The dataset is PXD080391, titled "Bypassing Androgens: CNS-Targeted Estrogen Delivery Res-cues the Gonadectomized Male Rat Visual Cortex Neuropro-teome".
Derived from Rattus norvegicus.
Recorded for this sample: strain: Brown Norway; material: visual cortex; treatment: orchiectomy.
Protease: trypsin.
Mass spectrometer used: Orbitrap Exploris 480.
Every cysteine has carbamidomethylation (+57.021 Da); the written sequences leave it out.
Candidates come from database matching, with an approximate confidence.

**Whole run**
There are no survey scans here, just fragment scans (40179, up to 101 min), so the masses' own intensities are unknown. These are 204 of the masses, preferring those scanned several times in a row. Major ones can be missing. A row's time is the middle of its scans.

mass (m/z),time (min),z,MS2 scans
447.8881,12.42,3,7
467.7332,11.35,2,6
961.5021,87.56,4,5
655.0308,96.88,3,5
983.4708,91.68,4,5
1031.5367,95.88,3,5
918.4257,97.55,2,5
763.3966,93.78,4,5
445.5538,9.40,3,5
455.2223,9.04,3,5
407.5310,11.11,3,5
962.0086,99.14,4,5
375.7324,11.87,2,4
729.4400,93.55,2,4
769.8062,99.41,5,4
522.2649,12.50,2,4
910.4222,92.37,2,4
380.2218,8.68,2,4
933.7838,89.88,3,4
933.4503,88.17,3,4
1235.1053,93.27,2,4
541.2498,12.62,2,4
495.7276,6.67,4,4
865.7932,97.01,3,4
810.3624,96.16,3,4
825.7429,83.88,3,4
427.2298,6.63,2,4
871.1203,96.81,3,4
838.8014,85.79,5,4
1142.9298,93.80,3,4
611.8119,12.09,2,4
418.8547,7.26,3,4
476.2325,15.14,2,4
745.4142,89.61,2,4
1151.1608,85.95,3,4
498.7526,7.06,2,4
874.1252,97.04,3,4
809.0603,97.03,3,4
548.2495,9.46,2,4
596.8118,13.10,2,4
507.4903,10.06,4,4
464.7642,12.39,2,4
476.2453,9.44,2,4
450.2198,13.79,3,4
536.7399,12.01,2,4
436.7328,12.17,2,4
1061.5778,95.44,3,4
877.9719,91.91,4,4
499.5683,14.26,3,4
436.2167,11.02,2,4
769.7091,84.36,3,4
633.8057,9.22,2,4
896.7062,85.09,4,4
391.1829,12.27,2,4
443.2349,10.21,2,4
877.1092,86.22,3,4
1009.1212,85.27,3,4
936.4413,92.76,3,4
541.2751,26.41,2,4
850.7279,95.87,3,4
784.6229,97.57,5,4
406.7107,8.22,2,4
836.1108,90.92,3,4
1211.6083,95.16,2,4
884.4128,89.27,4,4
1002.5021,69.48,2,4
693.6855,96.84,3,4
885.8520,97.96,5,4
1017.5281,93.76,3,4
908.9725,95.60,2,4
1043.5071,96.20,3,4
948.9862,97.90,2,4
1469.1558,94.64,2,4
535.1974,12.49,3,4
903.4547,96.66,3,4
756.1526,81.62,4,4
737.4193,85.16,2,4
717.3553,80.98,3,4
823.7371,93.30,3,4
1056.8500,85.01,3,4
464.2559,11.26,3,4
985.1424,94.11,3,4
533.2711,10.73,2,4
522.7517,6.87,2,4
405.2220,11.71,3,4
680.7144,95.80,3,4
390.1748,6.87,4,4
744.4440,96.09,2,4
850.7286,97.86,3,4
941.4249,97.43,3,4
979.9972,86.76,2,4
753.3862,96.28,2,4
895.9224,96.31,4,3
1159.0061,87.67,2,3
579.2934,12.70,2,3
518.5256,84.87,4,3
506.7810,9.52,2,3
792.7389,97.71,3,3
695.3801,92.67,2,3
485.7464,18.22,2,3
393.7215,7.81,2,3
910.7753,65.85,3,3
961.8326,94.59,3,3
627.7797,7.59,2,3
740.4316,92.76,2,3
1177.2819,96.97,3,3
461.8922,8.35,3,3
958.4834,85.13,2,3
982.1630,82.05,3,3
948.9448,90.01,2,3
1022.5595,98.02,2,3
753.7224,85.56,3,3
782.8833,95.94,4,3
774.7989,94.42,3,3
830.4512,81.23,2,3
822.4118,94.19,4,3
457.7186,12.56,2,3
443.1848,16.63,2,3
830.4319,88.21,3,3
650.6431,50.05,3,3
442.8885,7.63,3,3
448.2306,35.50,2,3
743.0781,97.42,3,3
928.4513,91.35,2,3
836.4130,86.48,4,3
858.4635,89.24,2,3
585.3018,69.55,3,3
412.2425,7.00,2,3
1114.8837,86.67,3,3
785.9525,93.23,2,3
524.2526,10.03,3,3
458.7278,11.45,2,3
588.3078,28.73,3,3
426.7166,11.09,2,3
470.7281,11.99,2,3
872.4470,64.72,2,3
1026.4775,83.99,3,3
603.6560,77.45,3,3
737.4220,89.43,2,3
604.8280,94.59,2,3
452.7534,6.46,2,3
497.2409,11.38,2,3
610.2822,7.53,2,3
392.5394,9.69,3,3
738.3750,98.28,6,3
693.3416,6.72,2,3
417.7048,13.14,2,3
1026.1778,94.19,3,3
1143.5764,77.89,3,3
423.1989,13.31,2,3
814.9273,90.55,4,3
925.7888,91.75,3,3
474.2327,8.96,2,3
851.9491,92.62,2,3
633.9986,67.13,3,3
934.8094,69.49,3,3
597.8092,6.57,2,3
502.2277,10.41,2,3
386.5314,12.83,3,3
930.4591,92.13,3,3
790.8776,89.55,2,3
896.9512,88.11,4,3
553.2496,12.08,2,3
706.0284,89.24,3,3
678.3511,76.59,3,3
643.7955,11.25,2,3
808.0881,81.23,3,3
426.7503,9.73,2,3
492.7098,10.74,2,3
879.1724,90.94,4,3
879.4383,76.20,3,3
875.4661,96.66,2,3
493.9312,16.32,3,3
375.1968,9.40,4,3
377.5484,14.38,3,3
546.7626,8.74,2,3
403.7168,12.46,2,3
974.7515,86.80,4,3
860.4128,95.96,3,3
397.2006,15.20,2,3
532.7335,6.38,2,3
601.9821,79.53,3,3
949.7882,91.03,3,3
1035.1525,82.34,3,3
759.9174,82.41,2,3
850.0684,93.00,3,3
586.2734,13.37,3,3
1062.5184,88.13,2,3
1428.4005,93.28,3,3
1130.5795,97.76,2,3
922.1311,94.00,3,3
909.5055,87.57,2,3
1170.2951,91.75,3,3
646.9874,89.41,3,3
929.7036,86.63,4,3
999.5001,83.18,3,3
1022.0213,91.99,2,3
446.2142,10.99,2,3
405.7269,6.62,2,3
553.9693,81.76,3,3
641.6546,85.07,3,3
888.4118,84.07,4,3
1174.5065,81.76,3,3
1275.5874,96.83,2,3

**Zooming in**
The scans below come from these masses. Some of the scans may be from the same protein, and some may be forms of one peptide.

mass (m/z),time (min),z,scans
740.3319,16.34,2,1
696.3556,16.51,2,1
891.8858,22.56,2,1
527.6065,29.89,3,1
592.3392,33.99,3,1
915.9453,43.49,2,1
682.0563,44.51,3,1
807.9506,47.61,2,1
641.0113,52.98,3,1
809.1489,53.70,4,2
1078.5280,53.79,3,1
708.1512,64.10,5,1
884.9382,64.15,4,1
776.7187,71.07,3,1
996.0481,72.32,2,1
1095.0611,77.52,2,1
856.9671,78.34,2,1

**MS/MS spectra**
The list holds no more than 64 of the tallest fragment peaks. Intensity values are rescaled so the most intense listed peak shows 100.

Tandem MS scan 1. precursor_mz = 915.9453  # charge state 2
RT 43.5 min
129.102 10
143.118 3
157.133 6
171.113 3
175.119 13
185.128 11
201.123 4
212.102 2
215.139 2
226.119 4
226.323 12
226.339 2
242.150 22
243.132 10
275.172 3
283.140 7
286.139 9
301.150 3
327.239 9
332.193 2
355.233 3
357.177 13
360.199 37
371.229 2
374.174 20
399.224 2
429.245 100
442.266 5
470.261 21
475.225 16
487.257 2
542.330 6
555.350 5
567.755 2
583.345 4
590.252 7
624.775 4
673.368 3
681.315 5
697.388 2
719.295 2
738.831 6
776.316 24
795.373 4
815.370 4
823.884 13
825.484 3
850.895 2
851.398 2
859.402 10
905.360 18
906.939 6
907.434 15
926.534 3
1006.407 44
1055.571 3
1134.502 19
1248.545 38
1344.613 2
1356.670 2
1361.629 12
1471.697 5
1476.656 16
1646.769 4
Match: LAGLDINKTEGEDDGQR
Probability: 0.99
Alternatives: none
From: cAMP-dependent protein kinase inhibitor alpha (Pkia, P63249)
Peak assignments:
129.102 10 "n/a"
143.118 3 "int GL-CO"
157.133 6 "a2"
171.113 3 "int GL"
175.119 13 "y1"
185.128 11 "b2"
201.123 4 "n/a"
212.102 2 "n/a"
215.139 2 "n/a"
226.119 4 "n/a"
226.323 12 "n/a"
226.339 2 "n/a"
242.150 22 "b3"
243.132 10 "n/a"
275.172 3 "n/a"
283.140 7 "n/a"
286.139 9 "int GLD"
301.150 3 "n/a"
327.239 9 "a4"
332.193 2 "n/a"
355.233 3 "b4"
357.177 13 "int AGLD"
360.199 37 "y3"
371.229 2 "n/a"
374.174 20 "n/a"
399.224 2 "int GLDI"
429.245 100 "n/a"
442.266 5 "a5"
470.261 21 "b5"
475.225 16 "y4"
487.257 2 "n/a"
542.330 6 "n/a"
555.350 5 "a6"
567.755 2 "y10²⁺"
583.345 4 "b6"
590.252 7 "y5"
624.775 4 "y11²⁺"
673.368 3 "n/a"
681.315 5 "y12²⁺"
697.388 2 "b7"
719.295 2 "y6"
738.831 6 "y13²⁺"
776.316 24 "y7"
795.373 4 "y14²⁺"
815.370 4 "y15-NH3²⁺"
823.884 13 "y15²⁺"
825.484 3 "b8"
850.895 2 "y16-NH3²⁺"
851.398 2 "y16-NH3²⁺ 13C"
859.402 10 "y16²⁺"
905.360 18 "y8"
906.939 6 "prec-H2O²⁺"
907.434 15 "prec-NH3²⁺"
926.534 3 "b9"
1006.407 44 "y9"
1055.571 3 "b10"
1134.502 19 "y10"
1248.545 38 "y11"
1344.613 2 "y12-NH3"
1356.670 2 "b13"
1361.629 12 "y12"
1471.697 5 "b14"
1476.656 16 "y13"
1646.769 4 "y15"

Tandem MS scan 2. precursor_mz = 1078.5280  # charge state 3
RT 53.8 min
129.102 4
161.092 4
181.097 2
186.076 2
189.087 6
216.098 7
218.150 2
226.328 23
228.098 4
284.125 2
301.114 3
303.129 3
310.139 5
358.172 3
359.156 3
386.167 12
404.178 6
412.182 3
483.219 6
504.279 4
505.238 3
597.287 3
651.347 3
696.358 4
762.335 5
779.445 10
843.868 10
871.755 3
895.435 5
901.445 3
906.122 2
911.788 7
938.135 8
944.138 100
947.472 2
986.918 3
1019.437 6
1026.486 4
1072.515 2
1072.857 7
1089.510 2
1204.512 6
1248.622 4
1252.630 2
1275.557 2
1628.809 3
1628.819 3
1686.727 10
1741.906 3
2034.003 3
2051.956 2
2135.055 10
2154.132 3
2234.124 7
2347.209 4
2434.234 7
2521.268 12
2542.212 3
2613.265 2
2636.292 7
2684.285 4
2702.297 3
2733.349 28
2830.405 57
Match: STGGTPPDSSLVTYELHSRPEQDKFSQAAK
Probability: 0.99
Alternatives: none
From: Dynactin subunit 2 (Dctn2, Q6AYH5)
Peak assignments:
129.102 4 "y1-H2O"
161.092 4 "a2"
181.097 2 "n/a"
186.076 2 "n/a"
189.087 6 "b2"
216.098 7 "int SQ"
218.150 2 "y2"
226.328 23 "n/a"
228.098 4 "b3-H2O"
284.125 2 "n/a"
301.114 3 "n/a"
303.129 3 "b4"
310.139 5 "int PPD"
358.172 3 "int SQAA"
359.156 3 "n/a"
386.167 12 "b5-H2O"
404.178 6 "b5"
412.182 3 "n/a"
483.219 6 "b6-H2O"
504.279 4 "y5"
505.238 3 "n/a"
597.287 3 "int PPDSSL"
651.347 3 "y6"
696.358 4 "n/a"
762.335 5 "n/a"
779.445 10 "y7"
843.868 10 "n/a"
871.755 3 "n/a"
895.435 5 "n/a"
901.445 3 "n/a"
906.122 2 "n/a"
911.788 7 "n/a"
938.135 8 "n/a"
944.138 100 "n/a"
947.472 2 "n/a"
986.918 3 "n/a"
1019.437 6 "n/a"
1026.486 4 "n/a"
1072.515 2 "n/a"
1072.857 7 "prec-NH3³⁺"
1089.510 2 "n/a"
1204.512 6 "n/a"
1248.622 4 "y11"
1252.630 2 "y22-NH3²⁺"
1275.557 2 "n/a"
1628.809 3 "n/a"
1628.819 3 "y14"
1686.727 10 "n/a"
1741.906 3 "y15"
2034.003 3 "y17"
2051.956 2 "n/a"
2135.055 10 "y18"
2154.132 3 "n/a"
2234.124 7 "y19"
2347.209 4 "y20"
2434.234 7 "y21"
2521.268 12 "y22"
2542.212 3 "n/a"
2613.265 2 "n/a"
2636.292 7 "y23"
2684.285 4 "n/a"
2702.297 3 "n/a"
2733.349 28 "y24"
2830.405 57 "y25"

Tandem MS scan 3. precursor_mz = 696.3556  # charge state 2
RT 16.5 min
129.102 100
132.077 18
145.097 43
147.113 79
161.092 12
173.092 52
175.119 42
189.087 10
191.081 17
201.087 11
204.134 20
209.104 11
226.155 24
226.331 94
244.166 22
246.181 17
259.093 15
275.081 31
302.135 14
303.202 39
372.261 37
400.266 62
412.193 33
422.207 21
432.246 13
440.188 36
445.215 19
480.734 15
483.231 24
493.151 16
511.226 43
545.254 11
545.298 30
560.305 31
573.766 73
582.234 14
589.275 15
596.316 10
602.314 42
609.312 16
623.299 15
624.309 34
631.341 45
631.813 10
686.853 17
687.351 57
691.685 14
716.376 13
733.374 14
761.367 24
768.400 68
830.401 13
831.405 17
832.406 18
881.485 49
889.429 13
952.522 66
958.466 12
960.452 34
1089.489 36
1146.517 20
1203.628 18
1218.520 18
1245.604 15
Match: STGGHALHAGAEGVK
Probability: 0.99
Alternatives: none
From: Caskin-1 (Caskin1, Q8VHK2)
Peak assignments:
129.102 100 "y1-H2O"
132.077 18 "n/a"
145.097 43 "n/a"
147.113 79 "y1"
161.092 12 "a2"
173.092 52 "int AE-CO"
175.119 42 "n/a"
189.087 10 "b2"
191.081 17 "n/a"
201.087 11 "int AE"
204.134 20 "n/a"
209.104 11 "int HA"
226.155 24 "n/a"
226.331 94 "n/a"
244.166 22 "n/a"
246.181 17 "y2"
259.093 15 "n/a"
275.081 31 "n/a"
302.135 14 "n/a"
303.202 39 "y3"
372.261 37 "n/a"
400.266 62 "n/a"
412.193 33 "a5"
422.207 21 "n/a"
432.246 13 "y4"
440.188 36 "b5"
445.215 19 "b10²⁺"
480.734 15 "b11²⁺"
483.231 24 "a6"
493.151 16 "n/a"
511.226 43 "b6"
545.254 11 "b12²⁺"
545.298 30 "y11²⁺"
560.305 31 "y6"
573.766 73 "b13²⁺"
582.234 14 "n/a"
589.275 15 "n/a"
596.316 10 "a7"
602.314 42 "y13²⁺"
609.312 16 "n/a"
623.299 15 "b14²⁺"
624.309 34 "b7"
631.341 45 "y7"
631.813 10 "n/a"
686.853 17 "n/a"
687.351 57 "prec-H2O²⁺"
691.685 14 "n/a"
716.376 13 "n/a"
733.374 14 "a8"
761.367 24 "b8"
768.400 68 "y8"
830.401 13 "n/a"
831.405 17 "n/a"
832.406 18 "b9"
881.485 49 "y9"
889.429 13 "b10"
952.522 66 "y10"
958.466 12 "n/a"
960.452 34 "b11"
1089.489 36 "n/a"
1146.517 20 "b13"
1203.628 18 "y13"
1218.520 18 "n/a"
1245.604 15 "b14"

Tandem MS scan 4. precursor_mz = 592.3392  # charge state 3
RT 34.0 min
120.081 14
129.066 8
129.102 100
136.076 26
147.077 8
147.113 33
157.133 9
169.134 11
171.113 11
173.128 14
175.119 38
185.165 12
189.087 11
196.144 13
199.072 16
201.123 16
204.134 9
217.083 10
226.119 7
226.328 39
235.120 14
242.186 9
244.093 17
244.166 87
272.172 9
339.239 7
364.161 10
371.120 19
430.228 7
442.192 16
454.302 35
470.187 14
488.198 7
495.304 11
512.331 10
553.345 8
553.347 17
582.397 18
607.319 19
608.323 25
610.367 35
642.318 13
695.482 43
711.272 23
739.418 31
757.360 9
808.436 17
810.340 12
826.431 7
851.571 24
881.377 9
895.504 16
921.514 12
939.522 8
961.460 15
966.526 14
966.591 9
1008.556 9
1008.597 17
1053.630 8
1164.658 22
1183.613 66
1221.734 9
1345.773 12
Match: LRGPAKGEAGVEGPPLAR
Probability: 0.90
Alternatives: none
From: Caskin-1 (Caskin1, Q8VHK2)
Peak assignments:
120.081 14 "n/a"
129.066 8 "n/a"
129.102 100 "n/a"
136.076 26 "n/a"
147.077 8 "n/a"
147.113 33 "n/a"
157.133 9 "n/a"
169.134 11 "n/a"
171.113 11 "n/a"
173.128 14 "n/a"
175.119 38 "y1"
185.165 12 "n/a"
189.087 11 "n/a"
196.144 13 "n/a"
199.072 16 "n/a"
201.123 16 "n/a"
204.134 9 "n/a"
217.083 10 "n/a"
226.119 7 "n/a"
226.328 39 "n/a"
235.120 14 "n/a"
242.186 9 "n/a"
244.093 17 "n/a"
244.166 87 "n/a"
272.172 9 "n/a"
339.239 7 "n/a"
364.161 10 "n/a"
371.120 19 "n/a"
430.228 7 "n/a"
442.192 16 "n/a"
454.302 35 "n/a"
470.187 14 "n/a"
488.198 7 "n/a"
495.304 11 "b5"
512.331 10 "n/a"
553.345 8 "n/a"
553.347 17 "y5"
582.397 18 "n/a"
607.319 19 "n/a"
608.323 25 "n/a"
610.367 35 "y6"
642.318 13 "n/a"
695.482 43 "n/a"
711.272 23 "n/a"
739.418 31 "n/a"
757.360 9 "n/a"
808.436 17 "n/a"
810.340 12 "n/a"
826.431 7 "n/a"
851.571 24 "n/a"
881.377 9 "n/a"
895.504 16 "y9"
921.514 12 "n/a"
939.522 8 "n/a"
961.460 15 "n/a"
966.526 14 "n/a"
966.591 9 "n/a"
1008.556 9 "n/a"
1008.597 17 "n/a"
1053.630 8 "n/a"
1164.658 22 "n/a"
1183.613 66 "n/a"
1221.734 9 "n/a"
1345.773 12 "n/a"
Probably co-isolated: ESDGVLKPLPK, charge 2, m/z 591.84; its peaks: 147.113: y1 | 217.083: b2 | 244.166: y2 | 454.302: y4 | 488.198: b5 | 582.397: y5 | 695.482: y6 | 826.431: b8 | 851.571: y8 | 1053.630: y10

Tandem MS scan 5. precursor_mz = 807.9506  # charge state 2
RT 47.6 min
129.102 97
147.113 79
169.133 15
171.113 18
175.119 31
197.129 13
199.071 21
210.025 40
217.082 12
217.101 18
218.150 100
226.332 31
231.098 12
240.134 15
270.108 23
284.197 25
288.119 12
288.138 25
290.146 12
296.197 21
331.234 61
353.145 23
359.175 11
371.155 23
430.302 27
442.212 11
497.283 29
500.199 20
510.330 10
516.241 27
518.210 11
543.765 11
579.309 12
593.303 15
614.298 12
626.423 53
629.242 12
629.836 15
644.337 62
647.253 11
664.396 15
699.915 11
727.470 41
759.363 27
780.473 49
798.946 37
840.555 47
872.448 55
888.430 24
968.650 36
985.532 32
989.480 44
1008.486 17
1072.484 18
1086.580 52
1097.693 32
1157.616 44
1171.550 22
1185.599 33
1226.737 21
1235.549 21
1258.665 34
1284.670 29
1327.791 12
Match: ESATEEKLTPVVLAK
Probability: 0.99
Alternatives: none
From: Dynactin subunit 2 (Dctn2, Q6AYH5)
Peak assignments:
129.102 97 "y1-H2O"
147.113 79 "y1"
169.133 15 "int PV-CO"
171.113 18 "n/a"
175.119 31 "n/a"
197.129 13 "int PV"
199.071 21 "b2-H2O"
210.025 40 "n/a"
217.082 12 "b2"
217.101 18 "n/a"
218.150 100 "y2"
226.332 31 "n/a"
231.098 12 "int TE"
240.134 15 "n/a"
270.108 23 "b3-H2O"
284.197 25 "int VLA"
288.119 12 "b3"
288.138 25 "n/a"
290.146 12 "n/a"
296.197 21 "int PVV"
331.234 61 "y3"
353.145 23 "n/a"
359.175 11 "n/a"
371.155 23 "b4-H2O"
430.302 27 "y4"
442.212 11 "n/a"
497.283 29 "n/a"
500.199 20 "b5-H2O"
510.330 10 "n/a"
516.241 27 "n/a"
518.210 11 "b5"
543.765 11 "b10²⁺"
579.309 12 "n/a"
593.303 15 "b11²⁺"
614.298 12 "n/a"
626.423 53 "y6"
629.242 12 "b6-H2O"
629.836 15 "n/a"
644.337 62 "n/a"
647.253 11 "b6"
664.396 15 "y12²⁺"
699.915 11 "y13²⁺"
727.470 41 "y7"
759.363 27 "n/a"
780.473 49 "n/a"
798.946 37 "prec-H2O²⁺"
840.555 47 "y8"
872.448 55 "n/a"
888.430 24 "b8"
968.650 36 "y9"
985.532 32 "n/a"
989.480 44 "b9"
1008.486 17 "n/a"
1072.484 18 "n/a"
1086.580 52 "n/a"
1097.693 32 "y10"
1157.616 44 "n/a"
1171.550 22 "n/a"
1185.599 33 "b11"
1226.737 21 "y11"
1235.549 21 "n/a"
1258.665 34 "n/a"
1284.670 29 "b12"
1327.791 12 "y12"

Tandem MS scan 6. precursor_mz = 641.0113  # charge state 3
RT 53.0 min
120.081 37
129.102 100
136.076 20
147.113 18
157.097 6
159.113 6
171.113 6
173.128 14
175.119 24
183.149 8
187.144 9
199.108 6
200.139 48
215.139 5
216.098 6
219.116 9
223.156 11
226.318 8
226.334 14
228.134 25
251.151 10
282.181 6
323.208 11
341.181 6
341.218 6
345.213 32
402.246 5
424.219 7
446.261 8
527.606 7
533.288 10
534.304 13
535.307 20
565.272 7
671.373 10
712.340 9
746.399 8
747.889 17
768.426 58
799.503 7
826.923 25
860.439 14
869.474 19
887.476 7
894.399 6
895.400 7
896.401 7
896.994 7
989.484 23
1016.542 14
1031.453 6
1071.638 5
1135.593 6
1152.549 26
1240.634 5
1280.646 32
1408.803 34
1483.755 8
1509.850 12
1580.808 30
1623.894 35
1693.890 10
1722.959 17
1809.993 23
Match: QVLPSGVSHFTPPQTPTK
Probability: 0.99
Alternatives: none
From: Caskin-1 (Caskin1, Q8VHK2)
Peak assignments:
120.081 37 "immonium F"
129.102 100 "y1-H2O"
136.076 20 "n/a"
147.113 18 "y1"
157.097 6 "n/a"
159.113 6 "n/a"
171.113 6 "n/a"
173.128 14 "n/a"
175.119 24 "n/a"
183.149 8 "n/a"
187.144 9 "n/a"
199.108 6 "n/a"
200.139 48 "a2"
215.139 5 "n/a"
216.098 6 "n/a"
219.116 9 "n/a"
223.156 11 "n/a"
226.318 8 "n/a"
226.334 14 "n/a"
228.134 25 "b2"
251.151 10 "n/a"
282.181 6 "n/a"
323.208 11 "b3-H2O"
341.181 6 "int PSGV"
341.218 6 "b3"
345.213 32 "y3"
402.246 5 "n/a"
424.219 7 "int TPPQ"
446.261 8 "y4"
527.606 7 "y15³⁺"
533.288 10 "n/a"
534.304 13 "n/a"
535.307 20 "n/a"
565.272 7 "int PSGVSH"
671.373 10 "y6"
712.340 9 "n/a"
746.399 8 "n/a"
747.889 17 "n/a"
768.426 58 "b8"
799.503 7 "n/a"
826.923 25 "n/a"
860.439 14 "n/a"
869.474 19 "y8"
887.476 7 "b9-H2O"
894.399 6 "n/a"
895.400 7 "n/a"
896.401 7 "n/a"
896.994 7 "n/a"
989.484 23 "n/a"
1016.542 14 "y9"
1031.453 6 "n/a"
1071.638 5 "n/a"
1135.593 6 "b11-H2O"
1152.549 26 "n/a"
1240.634 5 "y11"
1280.646 32 "n/a"
1408.803 34 "n/a"
1483.755 8 "y14"
1509.850 12 "n/a"
1580.808 30 "y15"
1623.894 35 "n/a"
1693.890 10 "y16"
1722.959 17 "n/a"
1809.993 23 "n/a"
Probably co-isolated: LSVNTPNNRQPLTITVR, charge 3, m/z 641.70; its peaks: 175.119: y1 | 799.503: y7 | 1408.803: y12 | 1509.850: y13 | 1623.894: y14 | 1722.959: y15 | 1809.993: y16

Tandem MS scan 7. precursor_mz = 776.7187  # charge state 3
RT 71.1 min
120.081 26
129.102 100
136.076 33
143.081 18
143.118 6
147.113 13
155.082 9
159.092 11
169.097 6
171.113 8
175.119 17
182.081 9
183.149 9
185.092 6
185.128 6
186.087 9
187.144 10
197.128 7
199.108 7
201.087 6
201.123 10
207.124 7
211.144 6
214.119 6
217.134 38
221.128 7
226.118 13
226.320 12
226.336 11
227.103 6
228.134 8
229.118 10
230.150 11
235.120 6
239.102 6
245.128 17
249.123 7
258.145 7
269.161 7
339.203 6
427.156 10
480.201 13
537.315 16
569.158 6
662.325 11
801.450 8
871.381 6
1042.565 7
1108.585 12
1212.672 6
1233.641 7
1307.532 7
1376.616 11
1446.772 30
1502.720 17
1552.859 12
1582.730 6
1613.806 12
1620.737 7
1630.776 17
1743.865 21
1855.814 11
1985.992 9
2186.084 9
Match: AAAEELLQGEASAERLEEAANR
Probability: 0.90
Alternatives: none
From: Tubulin-specific chaperone C (Tbcc, M0R7S2)
Peak assignments:
120.081 26 "n/a"
129.102 100 "n/a"
136.076 33 "n/a"
143.081 18 "b2"
143.118 6 "n/a"
147.113 13 "n/a"
155.082 9 "n/a"
159.092 11 "n/a"
169.097 6 "n/a"
171.113 8 "n/a"
175.119 17 "y1"
182.081 9 "n/a"
183.149 9 "n/a"
185.092 6 "n/a"
185.128 6 "n/a"
186.087 9 "n/a"
187.144 10 "n/a"
197.128 7 "n/a"
199.108 7 "n/a"
201.087 6 "n/a"
201.123 10 "n/a"
207.124 7 "n/a"
211.144 6 "n/a"
214.119 6 "b3"
217.134 38 "n/a"
221.128 7 "n/a"
226.118 13 "n/a"
226.320 12 "n/a"
226.336 11 "n/a"
227.103 6 "n/a"
228.134 8 "n/a"
229.118 10 "n/a"
230.150 11 "n/a"
235.120 6 "n/a"
239.102 6 "n/a"
245.128 17 "n/a"
249.123 7 "n/a"
258.145 7 "n/a"
269.161 7 "n/a"
339.203 6 "n/a"
427.156 10 "n/a"
480.201 13 "n/a"
537.315 16 "n/a"
569.158 6 "n/a"
662.325 11 "n/a"
801.450 8 "n/a"
871.381 6 "n/a"
1042.565 7 "n/a"
1108.585 12 "n/a"
1212.672 6 "n/a"
1233.641 7 "n/a"
1307.532 7 "n/a"
1376.616 11 "n/a"
1446.772 30 "n/a"
1502.720 17 "y14"
1552.859 12 "n/a"
1582.730 6 "n/a"
1613.806 12 "n/a"
1620.737 7 "n/a"
1630.776 17 "y15"
1743.865 21 "y16"
1855.814 11 "n/a"
1985.992 9 "y18"
2186.084 9 "y20"

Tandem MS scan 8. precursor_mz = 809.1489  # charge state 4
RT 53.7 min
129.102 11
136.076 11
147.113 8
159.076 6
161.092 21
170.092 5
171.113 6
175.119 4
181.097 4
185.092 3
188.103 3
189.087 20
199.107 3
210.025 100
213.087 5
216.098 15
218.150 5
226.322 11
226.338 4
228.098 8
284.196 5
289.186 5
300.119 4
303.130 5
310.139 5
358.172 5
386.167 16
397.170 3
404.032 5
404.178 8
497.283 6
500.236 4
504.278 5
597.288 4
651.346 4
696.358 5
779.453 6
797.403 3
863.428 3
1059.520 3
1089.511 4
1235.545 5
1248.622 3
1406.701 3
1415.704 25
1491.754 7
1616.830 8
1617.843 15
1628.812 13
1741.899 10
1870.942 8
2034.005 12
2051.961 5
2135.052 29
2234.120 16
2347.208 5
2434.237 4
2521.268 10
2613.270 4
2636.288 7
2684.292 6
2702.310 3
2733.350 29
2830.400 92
Same neutral mass as scan 2, in a different charge state and at about the same time. Recurring here: scan 2's y18, y19, y20, y21, y22, y23, y24 and y25.
Match: STGGTPPDSSLVTYELHSRPEQDKFSQAAK
Probability: 0.99
Alternatives: none
From: Dynactin subunit 2 (Dctn2, Q6AYH5)
Peak assignments:
129.102 11 "y1-H2O"
136.076 11 "immonium Y"
147.113 8 "y1"
159.076 6 "int TG"
161.092 21 "a2"
170.092 5 "n/a"
171.113 6 "int TP-CO"
175.119 4 "n/a"
181.097 4 "int TP-H2O"
185.092 3 "int PD-CO"
188.103 3 "int SQ-CO"
189.087 20 "b2"
199.107 3 "int TP"
210.025 100 "n/a"
213.087 5 "int PD"
216.098 15 "int SQ"
218.150 5 "y2"
226.322 11 "n/a"
226.338 4 "n/a"
228.098 8 "b3-H2O"
284.196 5 "n/a"
289.186 5 "y3"
300.119 4 "int PDS"
303.130 5 "b4"
310.139 5 "int PPD"
358.172 5 "int SQAA"
386.167 16 "b5-H2O"
397.170 3 "int PPDS"
404.032 5 "n/a"
404.178 8 "b5"
497.283 6 "n/a"
500.236 4 "int PDSSL"
504.278 5 "y5"
597.288 4 "int PPDSSL"
651.346 4 "y6"
696.358 5 "n/a"
779.453 6 "n/a"
797.403 3 "n/a"
863.428 3 "n/a"
1059.520 3 "y18-NH3²⁺"
1089.511 4 "n/a"
1235.545 5 "n/a"
1248.622 3 "y11"
1406.701 3 "y25-H2O²⁺"
1415.704 25 "y25²⁺"
1491.754 7 "y13"
1616.830 8 "n/a"
1617.843 15 "n/a"
1628.812 13 "y14"
1741.899 10 "y15"
1870.942 8 "y16"
2034.005 12 "y17"
2051.961 5 "n/a"
2135.052 29 "y18"
2234.120 16 "y19"
2347.208 5 "y20"
2434.237 4 "y21"
2521.268 10 "y22"
2613.270 4 "n/a"
2636.288 7 "y23"
2684.292 6 "n/a"
2702.310 3 "n/a"
2733.350 29 "y24"
2830.400 92 "y25"

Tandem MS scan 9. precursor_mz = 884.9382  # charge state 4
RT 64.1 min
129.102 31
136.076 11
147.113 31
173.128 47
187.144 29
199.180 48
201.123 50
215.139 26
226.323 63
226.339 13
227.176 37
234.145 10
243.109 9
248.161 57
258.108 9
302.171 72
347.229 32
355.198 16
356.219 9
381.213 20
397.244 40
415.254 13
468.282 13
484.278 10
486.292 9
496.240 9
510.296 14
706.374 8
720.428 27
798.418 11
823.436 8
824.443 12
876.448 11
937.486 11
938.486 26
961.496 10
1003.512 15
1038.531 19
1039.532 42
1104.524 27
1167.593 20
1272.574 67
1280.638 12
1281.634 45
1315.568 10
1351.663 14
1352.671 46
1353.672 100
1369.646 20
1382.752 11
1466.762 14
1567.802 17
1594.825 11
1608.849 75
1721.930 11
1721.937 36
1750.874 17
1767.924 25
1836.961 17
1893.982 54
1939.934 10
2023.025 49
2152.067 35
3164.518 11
Match: LLEQWEKDDDIEEGDLPEHKRPSAPIDFSK
Probability: 0.99
Alternatives: none
From: LRP chaperone MESD (Mesd, Q5U2R7)
Peak assignments:
129.102 31 "y1-H2O"
136.076 11 "n/a"
147.113 31 "y1"
173.128 47 "n/a"
187.144 29 "n/a"
199.180 48 "a2"
201.123 50 "n/a"
215.139 26 "n/a"
226.323 63 "n/a"
226.339 13 "n/a"
227.176 37 "b2"
234.145 10 "y2"
243.109 9 "n/a"
248.161 57 "n/a"
258.108 9 "n/a"
302.171 72 "n/a"
347.229 32 "n/a"
355.198 16 "n/a"
356.219 9 "b3"
381.213 20 "y3"
397.244 40 "n/a"
415.254 13 "n/a"
468.282 13 "n/a"
484.278 10 "b4"
486.292 9 "n/a"
496.240 9 "y4"
510.296 14 "n/a"
706.374 8 "y6"
720.428 27 "n/a"
798.418 11 "n/a"
823.436 8 "n/a"
824.443 12 "n/a"
876.448 11 "n/a"
937.486 11 "n/a"
938.486 26 "y17-H2O²⁺"
961.496 10 "y9"
1003.512 15 "n/a"
1038.531 19 "n/a"
1039.532 42 "n/a"
1104.524 27 "n/a"
1167.593 20 "n/a"
1272.574 67 "b10"
1280.638 12 "n/a"
1281.634 45 "n/a"
1315.568 10 "n/a"
1351.663 14 "n/a"
1352.671 46 "n/a"
1353.672 100 "n/a"
1369.646 20 "n/a"
1382.752 11 "y12"
1466.762 14 "n/a"
1567.802 17 "n/a"
1594.825 11 "n/a"
1608.849 75 "y14"
1721.930 11 "y15"
1721.937 36 "n/a"
1750.874 17 "n/a"
1767.924 25 "n/a"
1836.961 17 "y16"
1893.982 54 "y17"
1939.934 10 "n/a"
2023.025 49 "y18"
2152.067 35 "y19"
3164.518 11 "n/a"

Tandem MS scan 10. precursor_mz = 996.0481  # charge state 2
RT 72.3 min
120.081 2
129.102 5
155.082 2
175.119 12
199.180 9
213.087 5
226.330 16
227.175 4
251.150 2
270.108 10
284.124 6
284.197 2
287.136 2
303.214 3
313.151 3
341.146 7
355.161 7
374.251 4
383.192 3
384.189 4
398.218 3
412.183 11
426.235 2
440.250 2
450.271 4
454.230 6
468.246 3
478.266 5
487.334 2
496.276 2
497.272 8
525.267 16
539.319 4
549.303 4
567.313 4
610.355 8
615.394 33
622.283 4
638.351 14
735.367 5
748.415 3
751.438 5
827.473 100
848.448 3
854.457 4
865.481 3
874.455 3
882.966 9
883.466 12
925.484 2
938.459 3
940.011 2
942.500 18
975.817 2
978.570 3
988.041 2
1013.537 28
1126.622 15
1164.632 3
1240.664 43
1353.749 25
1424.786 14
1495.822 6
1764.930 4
Match: LLGPDAAINLADPDGALAKR
Probability: 0.99
Alternatives: none
From: Dynactin subunit 2 (Dctn2, Q6AYH5)
Peak assignments:
120.081 2 "n/a"
129.102 5 "n/a"
155.082 2 "int GP"
175.119 12 "y1"
199.180 9 "a2"
213.087 5 "int PD"
226.330 16 "n/a"
227.175 4 "b2"
251.150 2 "n/a"
270.108 10 "int GPD"
284.124 6 "int PDA"
284.197 2 "b3"
287.136 2 "n/a"
303.214 3 "y2"
313.151 3 "n/a"
341.146 7 "int GPDA"
355.161 7 "int PDAA"
374.251 4 "y3"
383.192 3 "int LGPD"
384.189 4 "n/a"
398.218 3 "n/a"
412.183 11 "n/a"
426.235 2 "n/a"
440.250 2 "n/a"
450.271 4 "n/a"
454.230 6 "int PDGAL"
468.246 3 "int PDAAI"
478.266 5 "b5-H2O"
487.334 2 "y4"
496.276 2 "b5"
497.272 8 "n/a"
525.267 16 "int PDGALA"
539.319 4 "a6"
549.303 4 "b6-H2O"
567.313 4 "b6"
610.355 8 "a7"
615.394 33 "y6"
622.283 4 "n/a"
638.351 14 "b7"
735.367 5 "n/a"
748.415 3 "y15²⁺"
751.438 5 "b8"
827.473 100 "y8"
848.448 3 "b9-NH3"
854.457 4 "y17²⁺"
865.481 3 "b9"
874.455 3 "y18-NH3²⁺"
882.966 9 "y18²⁺"
883.466 12 "y18²⁺ 13C"
925.484 2 "n/a"
938.459 3 "n/a"
940.011 2 "n/a"
942.500 18 "y9"
975.817 2 "n/a"
978.570 3 "b10"
988.041 2 "n/a"
1013.537 28 "y10"
1126.622 15 "y11"
1164.632 3 "b12"
1240.664 43 "y12"
1353.749 25 "y13"
1424.786 14 "y14"
1495.822 6 "y15"
1764.930 4 "y18"

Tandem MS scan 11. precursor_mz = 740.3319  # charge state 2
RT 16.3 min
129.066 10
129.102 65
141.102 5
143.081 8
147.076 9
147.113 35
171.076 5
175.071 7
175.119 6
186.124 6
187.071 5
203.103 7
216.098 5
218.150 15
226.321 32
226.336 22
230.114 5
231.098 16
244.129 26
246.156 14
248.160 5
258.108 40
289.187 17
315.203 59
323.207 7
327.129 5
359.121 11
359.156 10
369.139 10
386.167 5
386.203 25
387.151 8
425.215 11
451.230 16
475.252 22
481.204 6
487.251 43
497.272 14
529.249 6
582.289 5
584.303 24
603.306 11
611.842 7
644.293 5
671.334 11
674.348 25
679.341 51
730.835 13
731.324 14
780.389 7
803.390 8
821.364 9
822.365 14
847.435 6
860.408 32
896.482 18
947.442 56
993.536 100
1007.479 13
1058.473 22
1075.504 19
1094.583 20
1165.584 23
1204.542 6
Match: SSTEQSGEAQGEAAK
Probability: 0.99
Alternatives: none
From: cAMP-dependent protein kinase inhibitor alpha (Pkia, P63249)
Peak assignments:
129.066 10 "n/a"
129.102 65 "y1-H2O"
141.102 5 "n/a"
143.081 8 "n/a"
147.076 9 "a2"
147.113 35 "y1"
171.076 5 "n/a"
175.071 7 "b2"
175.119 6 "n/a"
186.124 6 "n/a"
187.071 5 "n/a"
203.103 7 "n/a"
216.098 5 "n/a"
218.150 15 "y2"
226.321 32 "n/a"
226.336 22 "n/a"
230.114 5 "n/a"
231.098 16 "n/a"
244.129 26 "n/a"
246.156 14 "n/a"
248.160 5 "n/a"
258.108 40 "b3-H2O"
289.187 17 "y3"
315.203 59 "n/a"
323.207 7 "n/a"
327.129 5 "n/a"
359.121 11 "n/a"
359.156 10 "int TEQ"
369.139 10 "n/a"
386.167 5 "int GEAQ"
386.203 25 "n/a"
387.151 8 "b4-H2O"
425.215 11 "n/a"
451.230 16 "n/a"
475.252 22 "y5"
481.204 6 "n/a"
487.251 43 "n/a"
497.272 14 "n/a"
529.249 6 "y11-H2O²⁺"
582.289 5 "n/a"
584.303 24 "n/a"
603.306 11 "y6"
611.842 7 "n/a"
644.293 5 "y13-H2O²⁺"
671.334 11 "n/a"
674.348 25 "y7"
679.341 51 "n/a"
730.835 13 "n/a"
731.324 14 "prec-H2O²⁺"
780.389 7 "n/a"
803.390 8 "y8"
821.364 9 "n/a"
822.365 14 "n/a"
847.435 6 "n/a"
860.408 32 "y9"
896.482 18 "n/a"
947.442 56 "y10"
993.536 100 "n/a"
1007.479 13 "n/a"
1058.473 22 "y11-NH3"
1075.504 19 "y11"
1094.583 20 "n/a"
1165.584 23 "n/a"
1204.542 6 "y12"

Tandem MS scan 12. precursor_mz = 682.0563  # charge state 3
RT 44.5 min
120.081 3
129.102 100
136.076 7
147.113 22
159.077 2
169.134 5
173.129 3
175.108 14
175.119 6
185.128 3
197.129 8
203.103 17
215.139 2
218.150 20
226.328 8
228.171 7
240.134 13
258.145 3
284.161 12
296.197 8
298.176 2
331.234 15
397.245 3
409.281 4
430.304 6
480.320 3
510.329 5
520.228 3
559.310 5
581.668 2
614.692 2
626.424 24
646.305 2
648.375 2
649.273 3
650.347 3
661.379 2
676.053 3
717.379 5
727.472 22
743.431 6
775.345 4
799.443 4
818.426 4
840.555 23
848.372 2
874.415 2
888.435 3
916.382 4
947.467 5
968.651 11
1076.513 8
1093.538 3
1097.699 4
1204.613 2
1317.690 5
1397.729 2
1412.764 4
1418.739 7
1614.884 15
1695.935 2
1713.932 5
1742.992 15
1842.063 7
Relative to scan 5, the neutral mass is about 429.26 Da heavier. Shared peaks include that scan's y2, y3, y4, y6, y7, y8, y9 and y10. Moved by the same mass: that scan's b3 to 717.379 (b7 here), b5 to 947.467 (b9 here), b6 to 1076.513 (b10 here), b8 to 1317.690 (b12 here), b9 to 1418.739 (b13 here).
Match: TTVKESATEEKLTPVVLAK
Probability: 0.99
Alternatives: none
From: Dynactin subunit 2 (Dctn2, Q6AYH5)
Peak assignments:
120.081 3 "n/a"
129.102 100 "y1-H2O"
136.076 7 "n/a"
147.113 22 "y1"
159.077 2 "int SA"
169.134 5 "int PV-CO"
173.129 3 "n/a"
175.108 14 "a2"
175.119 6 "n/a"
185.128 3 "int LA"
197.129 8 "int PV"
203.103 17 "b2"
215.139 2 "int LT"
218.150 20 "y2"
226.328 8 "n/a"
228.171 7 "int VK"
240.134 13 "int KE-H2O"
258.145 3 "int KE"
284.161 12 "b3-H2O"
296.197 8 "int PVV"
298.176 2 "int TPV"
331.234 15 "y3"
397.245 3 "int TPVV"
409.281 4 "int PVVL"
430.304 6 "y4"
480.320 3 "int PVVLA"
510.329 5 "n/a"
520.228 3 "n/a"
559.310 5 "b5"
581.668 2 "y16³⁺"
614.692 2 "y17³⁺"
626.424 24 "y6"
646.305 2 "n/a"
648.375 2 "y18³⁺"
649.273 3 "n/a"
650.347 3 "b12-H2O²⁺"
661.379 2 "n/a"
676.053 3 "prec-H2O³⁺"
717.379 5 "b7"
727.472 22 "y7"
743.431 6 "y14²⁺"
775.345 4 "n/a"
799.443 4 "y15-NH3²⁺"
818.426 4 "b8"
840.555 23 "y8"
848.372 2 "n/a"
874.415 2 "n/a"
888.435 3 "n/a"
916.382 4 "n/a"
947.467 5 "b9"
968.651 11 "y9"
1076.513 8 "b10"
1093.538 3 "n/a"
1097.699 4 "y10"
1204.613 2 "b11"
1317.690 5 "b12"
1397.729 2 "n/a"
1412.764 4 "n/a"
1418.739 7 "b13"
1614.884 15 "n/a"
1695.935 2 "n/a"
1713.932 5 "b16"
1742.992 15 "y16"
1842.063 7 "y17"

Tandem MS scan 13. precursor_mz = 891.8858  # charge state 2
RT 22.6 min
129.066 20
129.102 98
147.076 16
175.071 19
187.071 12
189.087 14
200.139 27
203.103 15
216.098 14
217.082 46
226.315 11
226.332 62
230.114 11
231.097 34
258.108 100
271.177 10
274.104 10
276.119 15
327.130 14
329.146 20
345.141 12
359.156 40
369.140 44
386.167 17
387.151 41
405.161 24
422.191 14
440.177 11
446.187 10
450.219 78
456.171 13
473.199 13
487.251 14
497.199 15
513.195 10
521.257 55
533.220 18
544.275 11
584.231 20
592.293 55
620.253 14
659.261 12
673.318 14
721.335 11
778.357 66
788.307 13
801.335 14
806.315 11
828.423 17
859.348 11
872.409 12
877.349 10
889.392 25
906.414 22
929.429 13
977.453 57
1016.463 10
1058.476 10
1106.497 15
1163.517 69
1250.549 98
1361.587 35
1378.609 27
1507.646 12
Compared with scan 11, the neutral mass is about 303.11 Da heavier. Shared peaks include that scan's b2. Moved by the same mass: that scan's y1 to 450.219 (y4 here), y2 to 521.257 (y5 here), y3 to 592.293 (y6 here), y5 to 778.357 (y8 here), y6 to 906.414 (y9 here).
Match: SSTEQSGEAQGEAAKSES
Probability: 0.99
Alternatives: none
From: cAMP-dependent protein kinase inhibitor alpha (Pkia, P63249)
Peak assignments:
129.066 20 "n/a"
129.102 98 "n/a"
147.076 16 "a2"
175.071 19 "b2"
187.071 12 "int GE"
189.087 14 "int ST"
200.139 27 "int AK"
203.103 15 "int TE-CO"
216.098 14 "int QS"
217.082 46 "y2-H2O"
226.315 11 "n/a"
226.332 62 "n/a"
230.114 11 "n/a"
231.097 34 "int TE"
258.108 100 "b3-H2O"
271.177 10 "int AAK"
274.104 10 "int SGE"
276.119 15 "b3"
327.130 14 "int EQS-H2O"
329.146 20 "int EAQ"
345.141 12 "int EQS"
359.156 40 "int TEQ"
369.140 44 "n/a"
386.167 17 "int GEAQ"
387.151 41 "b4-H2O"
405.161 24 "b4"
422.191 14 "n/a"
440.177 11 "n/a"
446.187 10 "int STEQ"
450.219 78 "y4"
456.171 13 "n/a"
473.199 13 "n/a"
487.251 14 "n/a"
497.199 15 "n/a"
513.195 10 "n/a"
521.257 55 "y5"
533.220 18 "b5"
544.275 11 "n/a"
584.231 20 "n/a"
592.293 55 "y6"
620.253 14 "b6"
659.261 12 "b7-H2O"
673.318 14 "n/a"
721.335 11 "y7"
778.357 66 "y8"
788.307 13 "b8-H2O"
801.335 14 "n/a"
806.315 11 "b8"
828.423 17 "n/a"
859.348 11 "b9-H2O"
872.409 12 "n/a"
877.349 10 "b9"
889.392 25 "y9-NH3"
906.414 22 "y9"
929.429 13 "n/a"
977.453 57 "y10"
1016.463 10 "n/a"
1058.476 10 "n/a"
1106.497 15 "y11"
1163.517 69 "y12"
1250.549 98 "y13"
1361.587 35 "y14-NH3"
1378.609 27 "y14"
1507.646 12 "y15"

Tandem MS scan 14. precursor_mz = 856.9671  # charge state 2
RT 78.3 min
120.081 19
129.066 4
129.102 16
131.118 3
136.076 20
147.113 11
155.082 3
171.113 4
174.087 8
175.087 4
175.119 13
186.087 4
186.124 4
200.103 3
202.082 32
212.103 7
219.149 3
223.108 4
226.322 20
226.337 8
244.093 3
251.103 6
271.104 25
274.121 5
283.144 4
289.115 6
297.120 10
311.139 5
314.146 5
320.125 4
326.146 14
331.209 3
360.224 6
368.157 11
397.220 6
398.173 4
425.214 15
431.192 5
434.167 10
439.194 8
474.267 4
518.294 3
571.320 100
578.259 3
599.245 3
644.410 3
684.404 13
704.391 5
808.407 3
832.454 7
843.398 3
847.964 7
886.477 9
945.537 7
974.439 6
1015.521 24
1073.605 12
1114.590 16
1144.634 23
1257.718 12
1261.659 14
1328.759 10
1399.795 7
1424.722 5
Match: QGQAALAQLQSVLTER
Probability: 0.99
Alternatives: none
From: Tubulin-specific chaperone C (Tbcc, M0R7S2)
Peak assignments:
120.081 19 "n/a"
129.066 4 "n/a"
129.102 16 "n/a"
131.118 3 "n/a"
136.076 20 "n/a"
147.113 11 "n/a"
155.082 3 "n/a"
171.113 4 "n/a"
174.087 8 "n/a"
175.087 4 "n/a"
175.119 13 "y1"
186.087 4 "b2"
186.124 4 "n/a"
200.103 3 "n/a"
202.082 32 "n/a"
212.103 7 "n/a"
219.149 3 "n/a"
223.108 4 "n/a"
226.322 20 "n/a"
226.337 8 "n/a"
244.093 3 "n/a"
251.103 6 "n/a"
271.104 25 "n/a"
274.121 5 "n/a"
283.144 4 "n/a"
289.115 6 "n/a"
297.120 10 "b3-NH3"
311.139 5 "n/a"
314.146 5 "b3"
320.125 4 "n/a"
326.146 14 "n/a"
331.209 3 "n/a"
360.224 6 "n/a"
368.157 11 "b4-NH3"
397.220 6 "n/a"
398.173 4 "n/a"
425.214 15 "n/a"
431.192 5 "n/a"
434.167 10 "n/a"
439.194 8 "b5-NH3"
474.267 4 "n/a"
518.294 3 "y4"
571.320 100 "n/a"
578.259 3 "n/a"
599.245 3 "n/a"
644.410 3 "n/a"
684.404 13 "n/a"
704.391 5 "y6"
808.407 3 "n/a"
832.454 7 "y7"
843.398 3 "n/a"
847.964 7 "prec-H2O²⁺"
886.477 9 "n/a"
945.537 7 "y8"
974.439 6 "n/a"
1015.521 24 "n/a"
1073.605 12 "y9"
1114.590 16 "n/a"
1144.634 23 "y10"
1257.718 12 "y11"
1261.659 14 "n/a"
1328.759 10 "y12"
1399.795 7 "y13"
1424.722 5 "n/a"

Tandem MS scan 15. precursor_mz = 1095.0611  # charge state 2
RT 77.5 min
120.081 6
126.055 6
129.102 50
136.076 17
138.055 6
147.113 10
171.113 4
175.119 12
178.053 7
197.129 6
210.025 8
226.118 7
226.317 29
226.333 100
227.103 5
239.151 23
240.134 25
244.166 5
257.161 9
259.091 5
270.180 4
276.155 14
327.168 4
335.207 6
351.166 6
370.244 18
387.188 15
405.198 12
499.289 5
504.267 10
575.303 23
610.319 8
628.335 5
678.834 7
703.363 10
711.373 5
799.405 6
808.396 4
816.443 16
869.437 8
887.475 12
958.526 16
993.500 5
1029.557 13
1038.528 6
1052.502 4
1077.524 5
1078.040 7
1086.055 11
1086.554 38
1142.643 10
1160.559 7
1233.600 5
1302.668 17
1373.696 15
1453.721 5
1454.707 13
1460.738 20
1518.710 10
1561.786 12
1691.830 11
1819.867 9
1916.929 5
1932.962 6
Match: QKLEETSACLAAALQAVEEK
Probability: 0.99
Alternatives: none
From: Caskin-1 (Caskin1, Q8VHK2)
Peak assignments:
120.081 6 "n/a"
126.055 6 "n/a"
129.102 50 "y1-H2O"
136.076 17 "n/a"
138.055 6 "n/a"
147.113 10 "y1"
171.113 4 "int AV"
175.119 12 "n/a"
178.053 7 "n/a"
197.129 6 "n/a"
210.025 8 "n/a"
226.118 7 "n/a"
226.317 29 "n/a"
226.333 100 "n/a"
227.103 5 "n/a"
239.151 23 "b2-H2O"
240.134 25 "b2-NH3"
244.166 5 "n/a"
257.161 9 "b2"
259.091 5 "int EE"
270.180 4 "n/a"
276.155 14 "y2"
327.168 4 "n/a"
335.207 6 "n/a"
351.166 6 "n/a"
370.244 18 "b3"
387.188 15 "y3-H2O"
405.198 12 "y3"
499.289 5 "b4"
504.267 10 "y4"
575.303 23 "y5"
610.319 8 "b5-H2O"
628.335 5 "b5"
678.834 7 "b13-NH3²⁺"
703.363 10 "y6"
711.373 5 "b6-H2O"
799.405 6 "n/a"
808.396 4 "n/a"
816.443 16 "y7"
869.437 8 "b8-H2O"
887.475 12 "y8"
958.526 16 "y9"
993.500 5 "n/a"
1029.557 13 "y10"
1038.528 6 "n/a"
1052.502 4 "n/a"
1077.524 5 "n/a"
1078.040 7 "n/a"
1086.055 11 "prec-H2O²⁺"
1086.554 38 "prec-NH3²⁺"
1142.643 10 "y11"
1160.559 7 "b10"
1233.600 5 "n/a"
1302.668 17 "y12"
1373.696 15 "n/a"
1453.721 5 "n/a"
1454.707 13 "n/a"
1460.738 20 "y14"
1518.710 10 "n/a"
1561.786 12 "y15"
1691.830 11 "n/a"
1819.867 9 "y17"
1916.929 5 "n/a"
1932.962 6 "y18"

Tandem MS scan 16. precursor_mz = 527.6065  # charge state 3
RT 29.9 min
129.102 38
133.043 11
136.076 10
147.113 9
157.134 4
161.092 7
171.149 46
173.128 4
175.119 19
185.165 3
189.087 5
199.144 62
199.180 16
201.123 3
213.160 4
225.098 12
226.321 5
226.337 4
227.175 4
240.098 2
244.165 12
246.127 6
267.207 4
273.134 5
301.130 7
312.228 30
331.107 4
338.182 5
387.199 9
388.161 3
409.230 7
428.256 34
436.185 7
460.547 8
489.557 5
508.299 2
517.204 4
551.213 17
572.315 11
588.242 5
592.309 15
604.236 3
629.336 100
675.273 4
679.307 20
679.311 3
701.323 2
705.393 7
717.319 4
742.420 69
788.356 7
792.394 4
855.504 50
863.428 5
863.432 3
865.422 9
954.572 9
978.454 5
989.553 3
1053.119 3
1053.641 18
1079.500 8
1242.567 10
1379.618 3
Match: GTESKVEAAAEVPHR
Probability: 0.60
Alternatives: none
From: Centrosomal protein 170 (Cep170, A0A0G2K315), if the peptide is right
Peak assignments:
129.102 38 "n/a"
133.043 11 "n/a"
136.076 10 "n/a"
147.113 9 "n/a"
157.134 4 "n/a"
161.092 7 "n/a"
171.149 46 "n/a"
173.128 4 "n/a"
175.119 19 "y1"
185.165 3 "n/a"
189.087 5 "n/a"
199.144 62 "n/a"
199.180 16 "n/a"
201.123 3 "n/a"
213.160 4 "n/a"
225.098 12 "n/a"
226.321 5 "n/a"
226.337 4 "n/a"
227.175 4 "n/a"
240.098 2 "n/a"
244.165 12 "n/a"
246.127 6 "n/a"
267.207 4 "n/a"
273.134 5 "n/a"
301.130 7 "n/a"
312.228 30 "n/a"
331.107 4 "n/a"
338.182 5 "n/a"
387.199 9 "n/a"
388.161 3 "n/a"
409.230 7 "y3"
428.256 34 "n/a"
436.185 7 "n/a"
460.547 8 "n/a"
489.557 5 "n/a"
508.299 2 "y4"
517.204 4 "n/a"
551.213 17 "n/a"
572.315 11 "n/a"
588.242 5 "n/a"
592.309 15 "n/a"
604.236 3 "n/a"
629.336 100 "n/a"
675.273 4 "n/a"
679.307 20 "n/a"
679.311 3 "n/a"
701.323 2 "n/a"
705.393 7 "n/a"
717.319 4 "n/a"
742.420 69 "n/a"
788.356 7 "n/a"
792.394 4 "n/a"
855.504 50 "n/a"
863.428 5 "n/a"
863.432 3 "n/a"
865.422 9 "n/a"
954.572 9 "n/a"
978.454 5 "n/a"
989.553 3 "n/a"
1053.119 3 "n/a"
1053.641 18 "n/a"
1079.500 8 "n/a"
1242.567 10 "n/a"
1379.618 3 "n/a"
Probably co-isolated: VVLIGGKPDR, charge 2, m/z 527.32; its peaks: 199.144: b2 | 312.228: b3 | 387.199: y3 | 572.315: y5 | 629.336: y6 | 742.420: y7 | 855.504: y8 | 954.572: y9

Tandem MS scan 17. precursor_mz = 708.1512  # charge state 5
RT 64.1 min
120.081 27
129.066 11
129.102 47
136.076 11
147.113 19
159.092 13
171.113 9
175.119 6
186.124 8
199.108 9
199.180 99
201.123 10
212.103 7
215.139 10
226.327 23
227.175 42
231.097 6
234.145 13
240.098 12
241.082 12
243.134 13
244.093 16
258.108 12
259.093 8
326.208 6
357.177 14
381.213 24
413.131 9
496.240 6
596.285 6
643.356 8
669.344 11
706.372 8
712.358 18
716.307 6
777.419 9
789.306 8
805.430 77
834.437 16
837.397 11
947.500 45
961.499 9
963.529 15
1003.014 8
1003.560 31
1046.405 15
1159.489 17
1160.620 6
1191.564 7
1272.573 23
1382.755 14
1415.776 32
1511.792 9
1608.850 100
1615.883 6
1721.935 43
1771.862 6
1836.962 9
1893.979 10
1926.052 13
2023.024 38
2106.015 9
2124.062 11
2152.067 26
Same neutral mass as scan 9, at another charge and at about the same time. The peaks in common include that scan's y9, y12, y14, y15, y16, y17, y18 and y19.
Match: LLEQWEKDDDIEEGDLPEHKRPSAPIDFSK
Probability: 0.99
Alternatives: none
From: LRP chaperone MESD (Mesd, Q5U2R7)
Peak assignments:
120.081 27 "immonium F"
129.066 11 "n/a"
129.102 47 "y1-H2O"
136.076 11 "n/a"
147.113 19 "y1"
159.092 13 "immonium W"
171.113 9 "n/a"
175.119 6 "n/a"
186.124 8 "n/a"
199.108 9 "n/a"
199.180 99 "a2"
201.123 10 "n/a"
212.103 7 "n/a"
215.139 10 "int LE-CO"
226.327 23 "n/a"
227.175 42 "b2"
231.097 6 "int EE-CO"
234.145 13 "y2"
240.098 12 "int EQ-H2O"
241.082 12 "int EE-H2O"
243.134 13 "int LE"
244.093 16 "n/a"
258.108 12 "int EQ"
259.093 8 "int EE"
326.208 6 "n/a"
357.177 14 "n/a"
381.213 24 "y3"
413.131 9 "n/a"
496.240 6 "y4"
596.285 6 "n/a"
643.356 8 "n/a"
669.344 11 "n/a"
706.372 8 "y6"
712.358 18 "n/a"
716.307 6 "n/a"
777.419 9 "y7"
789.306 8 "n/a"
805.430 77 "n/a"
834.437 16 "n/a"
837.397 11 "n/a"
947.500 45 "y17²⁺"
961.499 9 "y9"
963.529 15 "n/a"
1003.014 8 "y18-H2O²⁺"
1003.560 31 "n/a"
1046.405 15 "n/a"
1159.489 17 "n/a"
1160.620 6 "n/a"
1191.564 7 "n/a"
1272.573 23 "b10"
1382.755 14 "y12"
1415.776 32 "n/a"
1511.792 9 "y13"
1608.850 100 "y14"
1615.883 6 "n/a"
1721.935 43 "y15"
1771.862 6 "n/a"
1836.962 9 "y16"
1893.979 10 "y17"
1926.052 13 "n/a"
2023.024 38 "y18"
2106.015 9 "n/a"
2124.062 11 "n/a"
2152.067 26 "y19"

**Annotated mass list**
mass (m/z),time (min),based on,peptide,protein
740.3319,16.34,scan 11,SSTEQSGEAQGEAAK,Pkia
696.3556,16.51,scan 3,STGGHALHAGAEGVK,Caskin1
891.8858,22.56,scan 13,SSTEQSGEAQGEAAKSES,Pkia
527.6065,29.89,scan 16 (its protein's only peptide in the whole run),GTESKVEAAAEVPHR (uncertain),"Cep170, if the peptide is right (rests on one peptide)"
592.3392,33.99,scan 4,LRGPAKGEAGVEGPPLAR,Caskin1
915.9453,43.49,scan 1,LAGLDINKTEGEDDGQR,Pkia
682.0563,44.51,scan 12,TTVKESATEEKLTPVVLAK,Dctn2
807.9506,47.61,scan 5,ESATEEKLTPVVLAK,Dctn2
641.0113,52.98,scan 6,QVLPSGVSHFTPPQTPTK,Caskin1
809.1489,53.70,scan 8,STGGTPPDSSLVTYELHSRPEQDKFSQAAK,Dctn2
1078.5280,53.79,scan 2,STGGTPPDSSLVTYELHSRPEQDKFSQAAK,Dctn2
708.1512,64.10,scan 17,LLEQWEKDDDIEEGDLPEHKRPSAPIDFSK,Mesd
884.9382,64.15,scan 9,LLEQWEKDDDIEEGDLPEHKRPSAPIDFSK,Mesd
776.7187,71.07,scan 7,AAAEELLQGEASAERLEEAANR,Tbcc
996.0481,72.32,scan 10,LLGPDAAINLADPDGALAKR,Dctn2
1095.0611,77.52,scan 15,QKLEETSACLAAALQAVEEK,Caskin1
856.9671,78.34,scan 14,QGQAALAQLQSVLTER,Tbcc

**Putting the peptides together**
- Scans 1, 11 and 13: 3 peptides of cAMP-dependent protein kinase inhibitor alpha (Pkia, P63249). These scans cover residues 42-76 of its 76 residues.
- Scans 2, 5, 8, 10 and 12: 4 peptides of Dynactin subunit 2 (Dctn2, Q6AYH5). These scans cover residues 122-140, 157-176 and 195-224 of its 402 residues.
- Scans 3, 4, 6 and 15: 4 peptides of Caskin-1 (Caskin1, Q8VHK2). These scans cover residues 399-413, 768-785, 1101-1118 and 1369-1388 of its 1430 residues.
- Scans 7 and 14: 2 peptides of Tubulin-specific chaperone C (Tbcc, M0R7S2). These scans cover residues 68-89 and 111-126 of its 340 residues.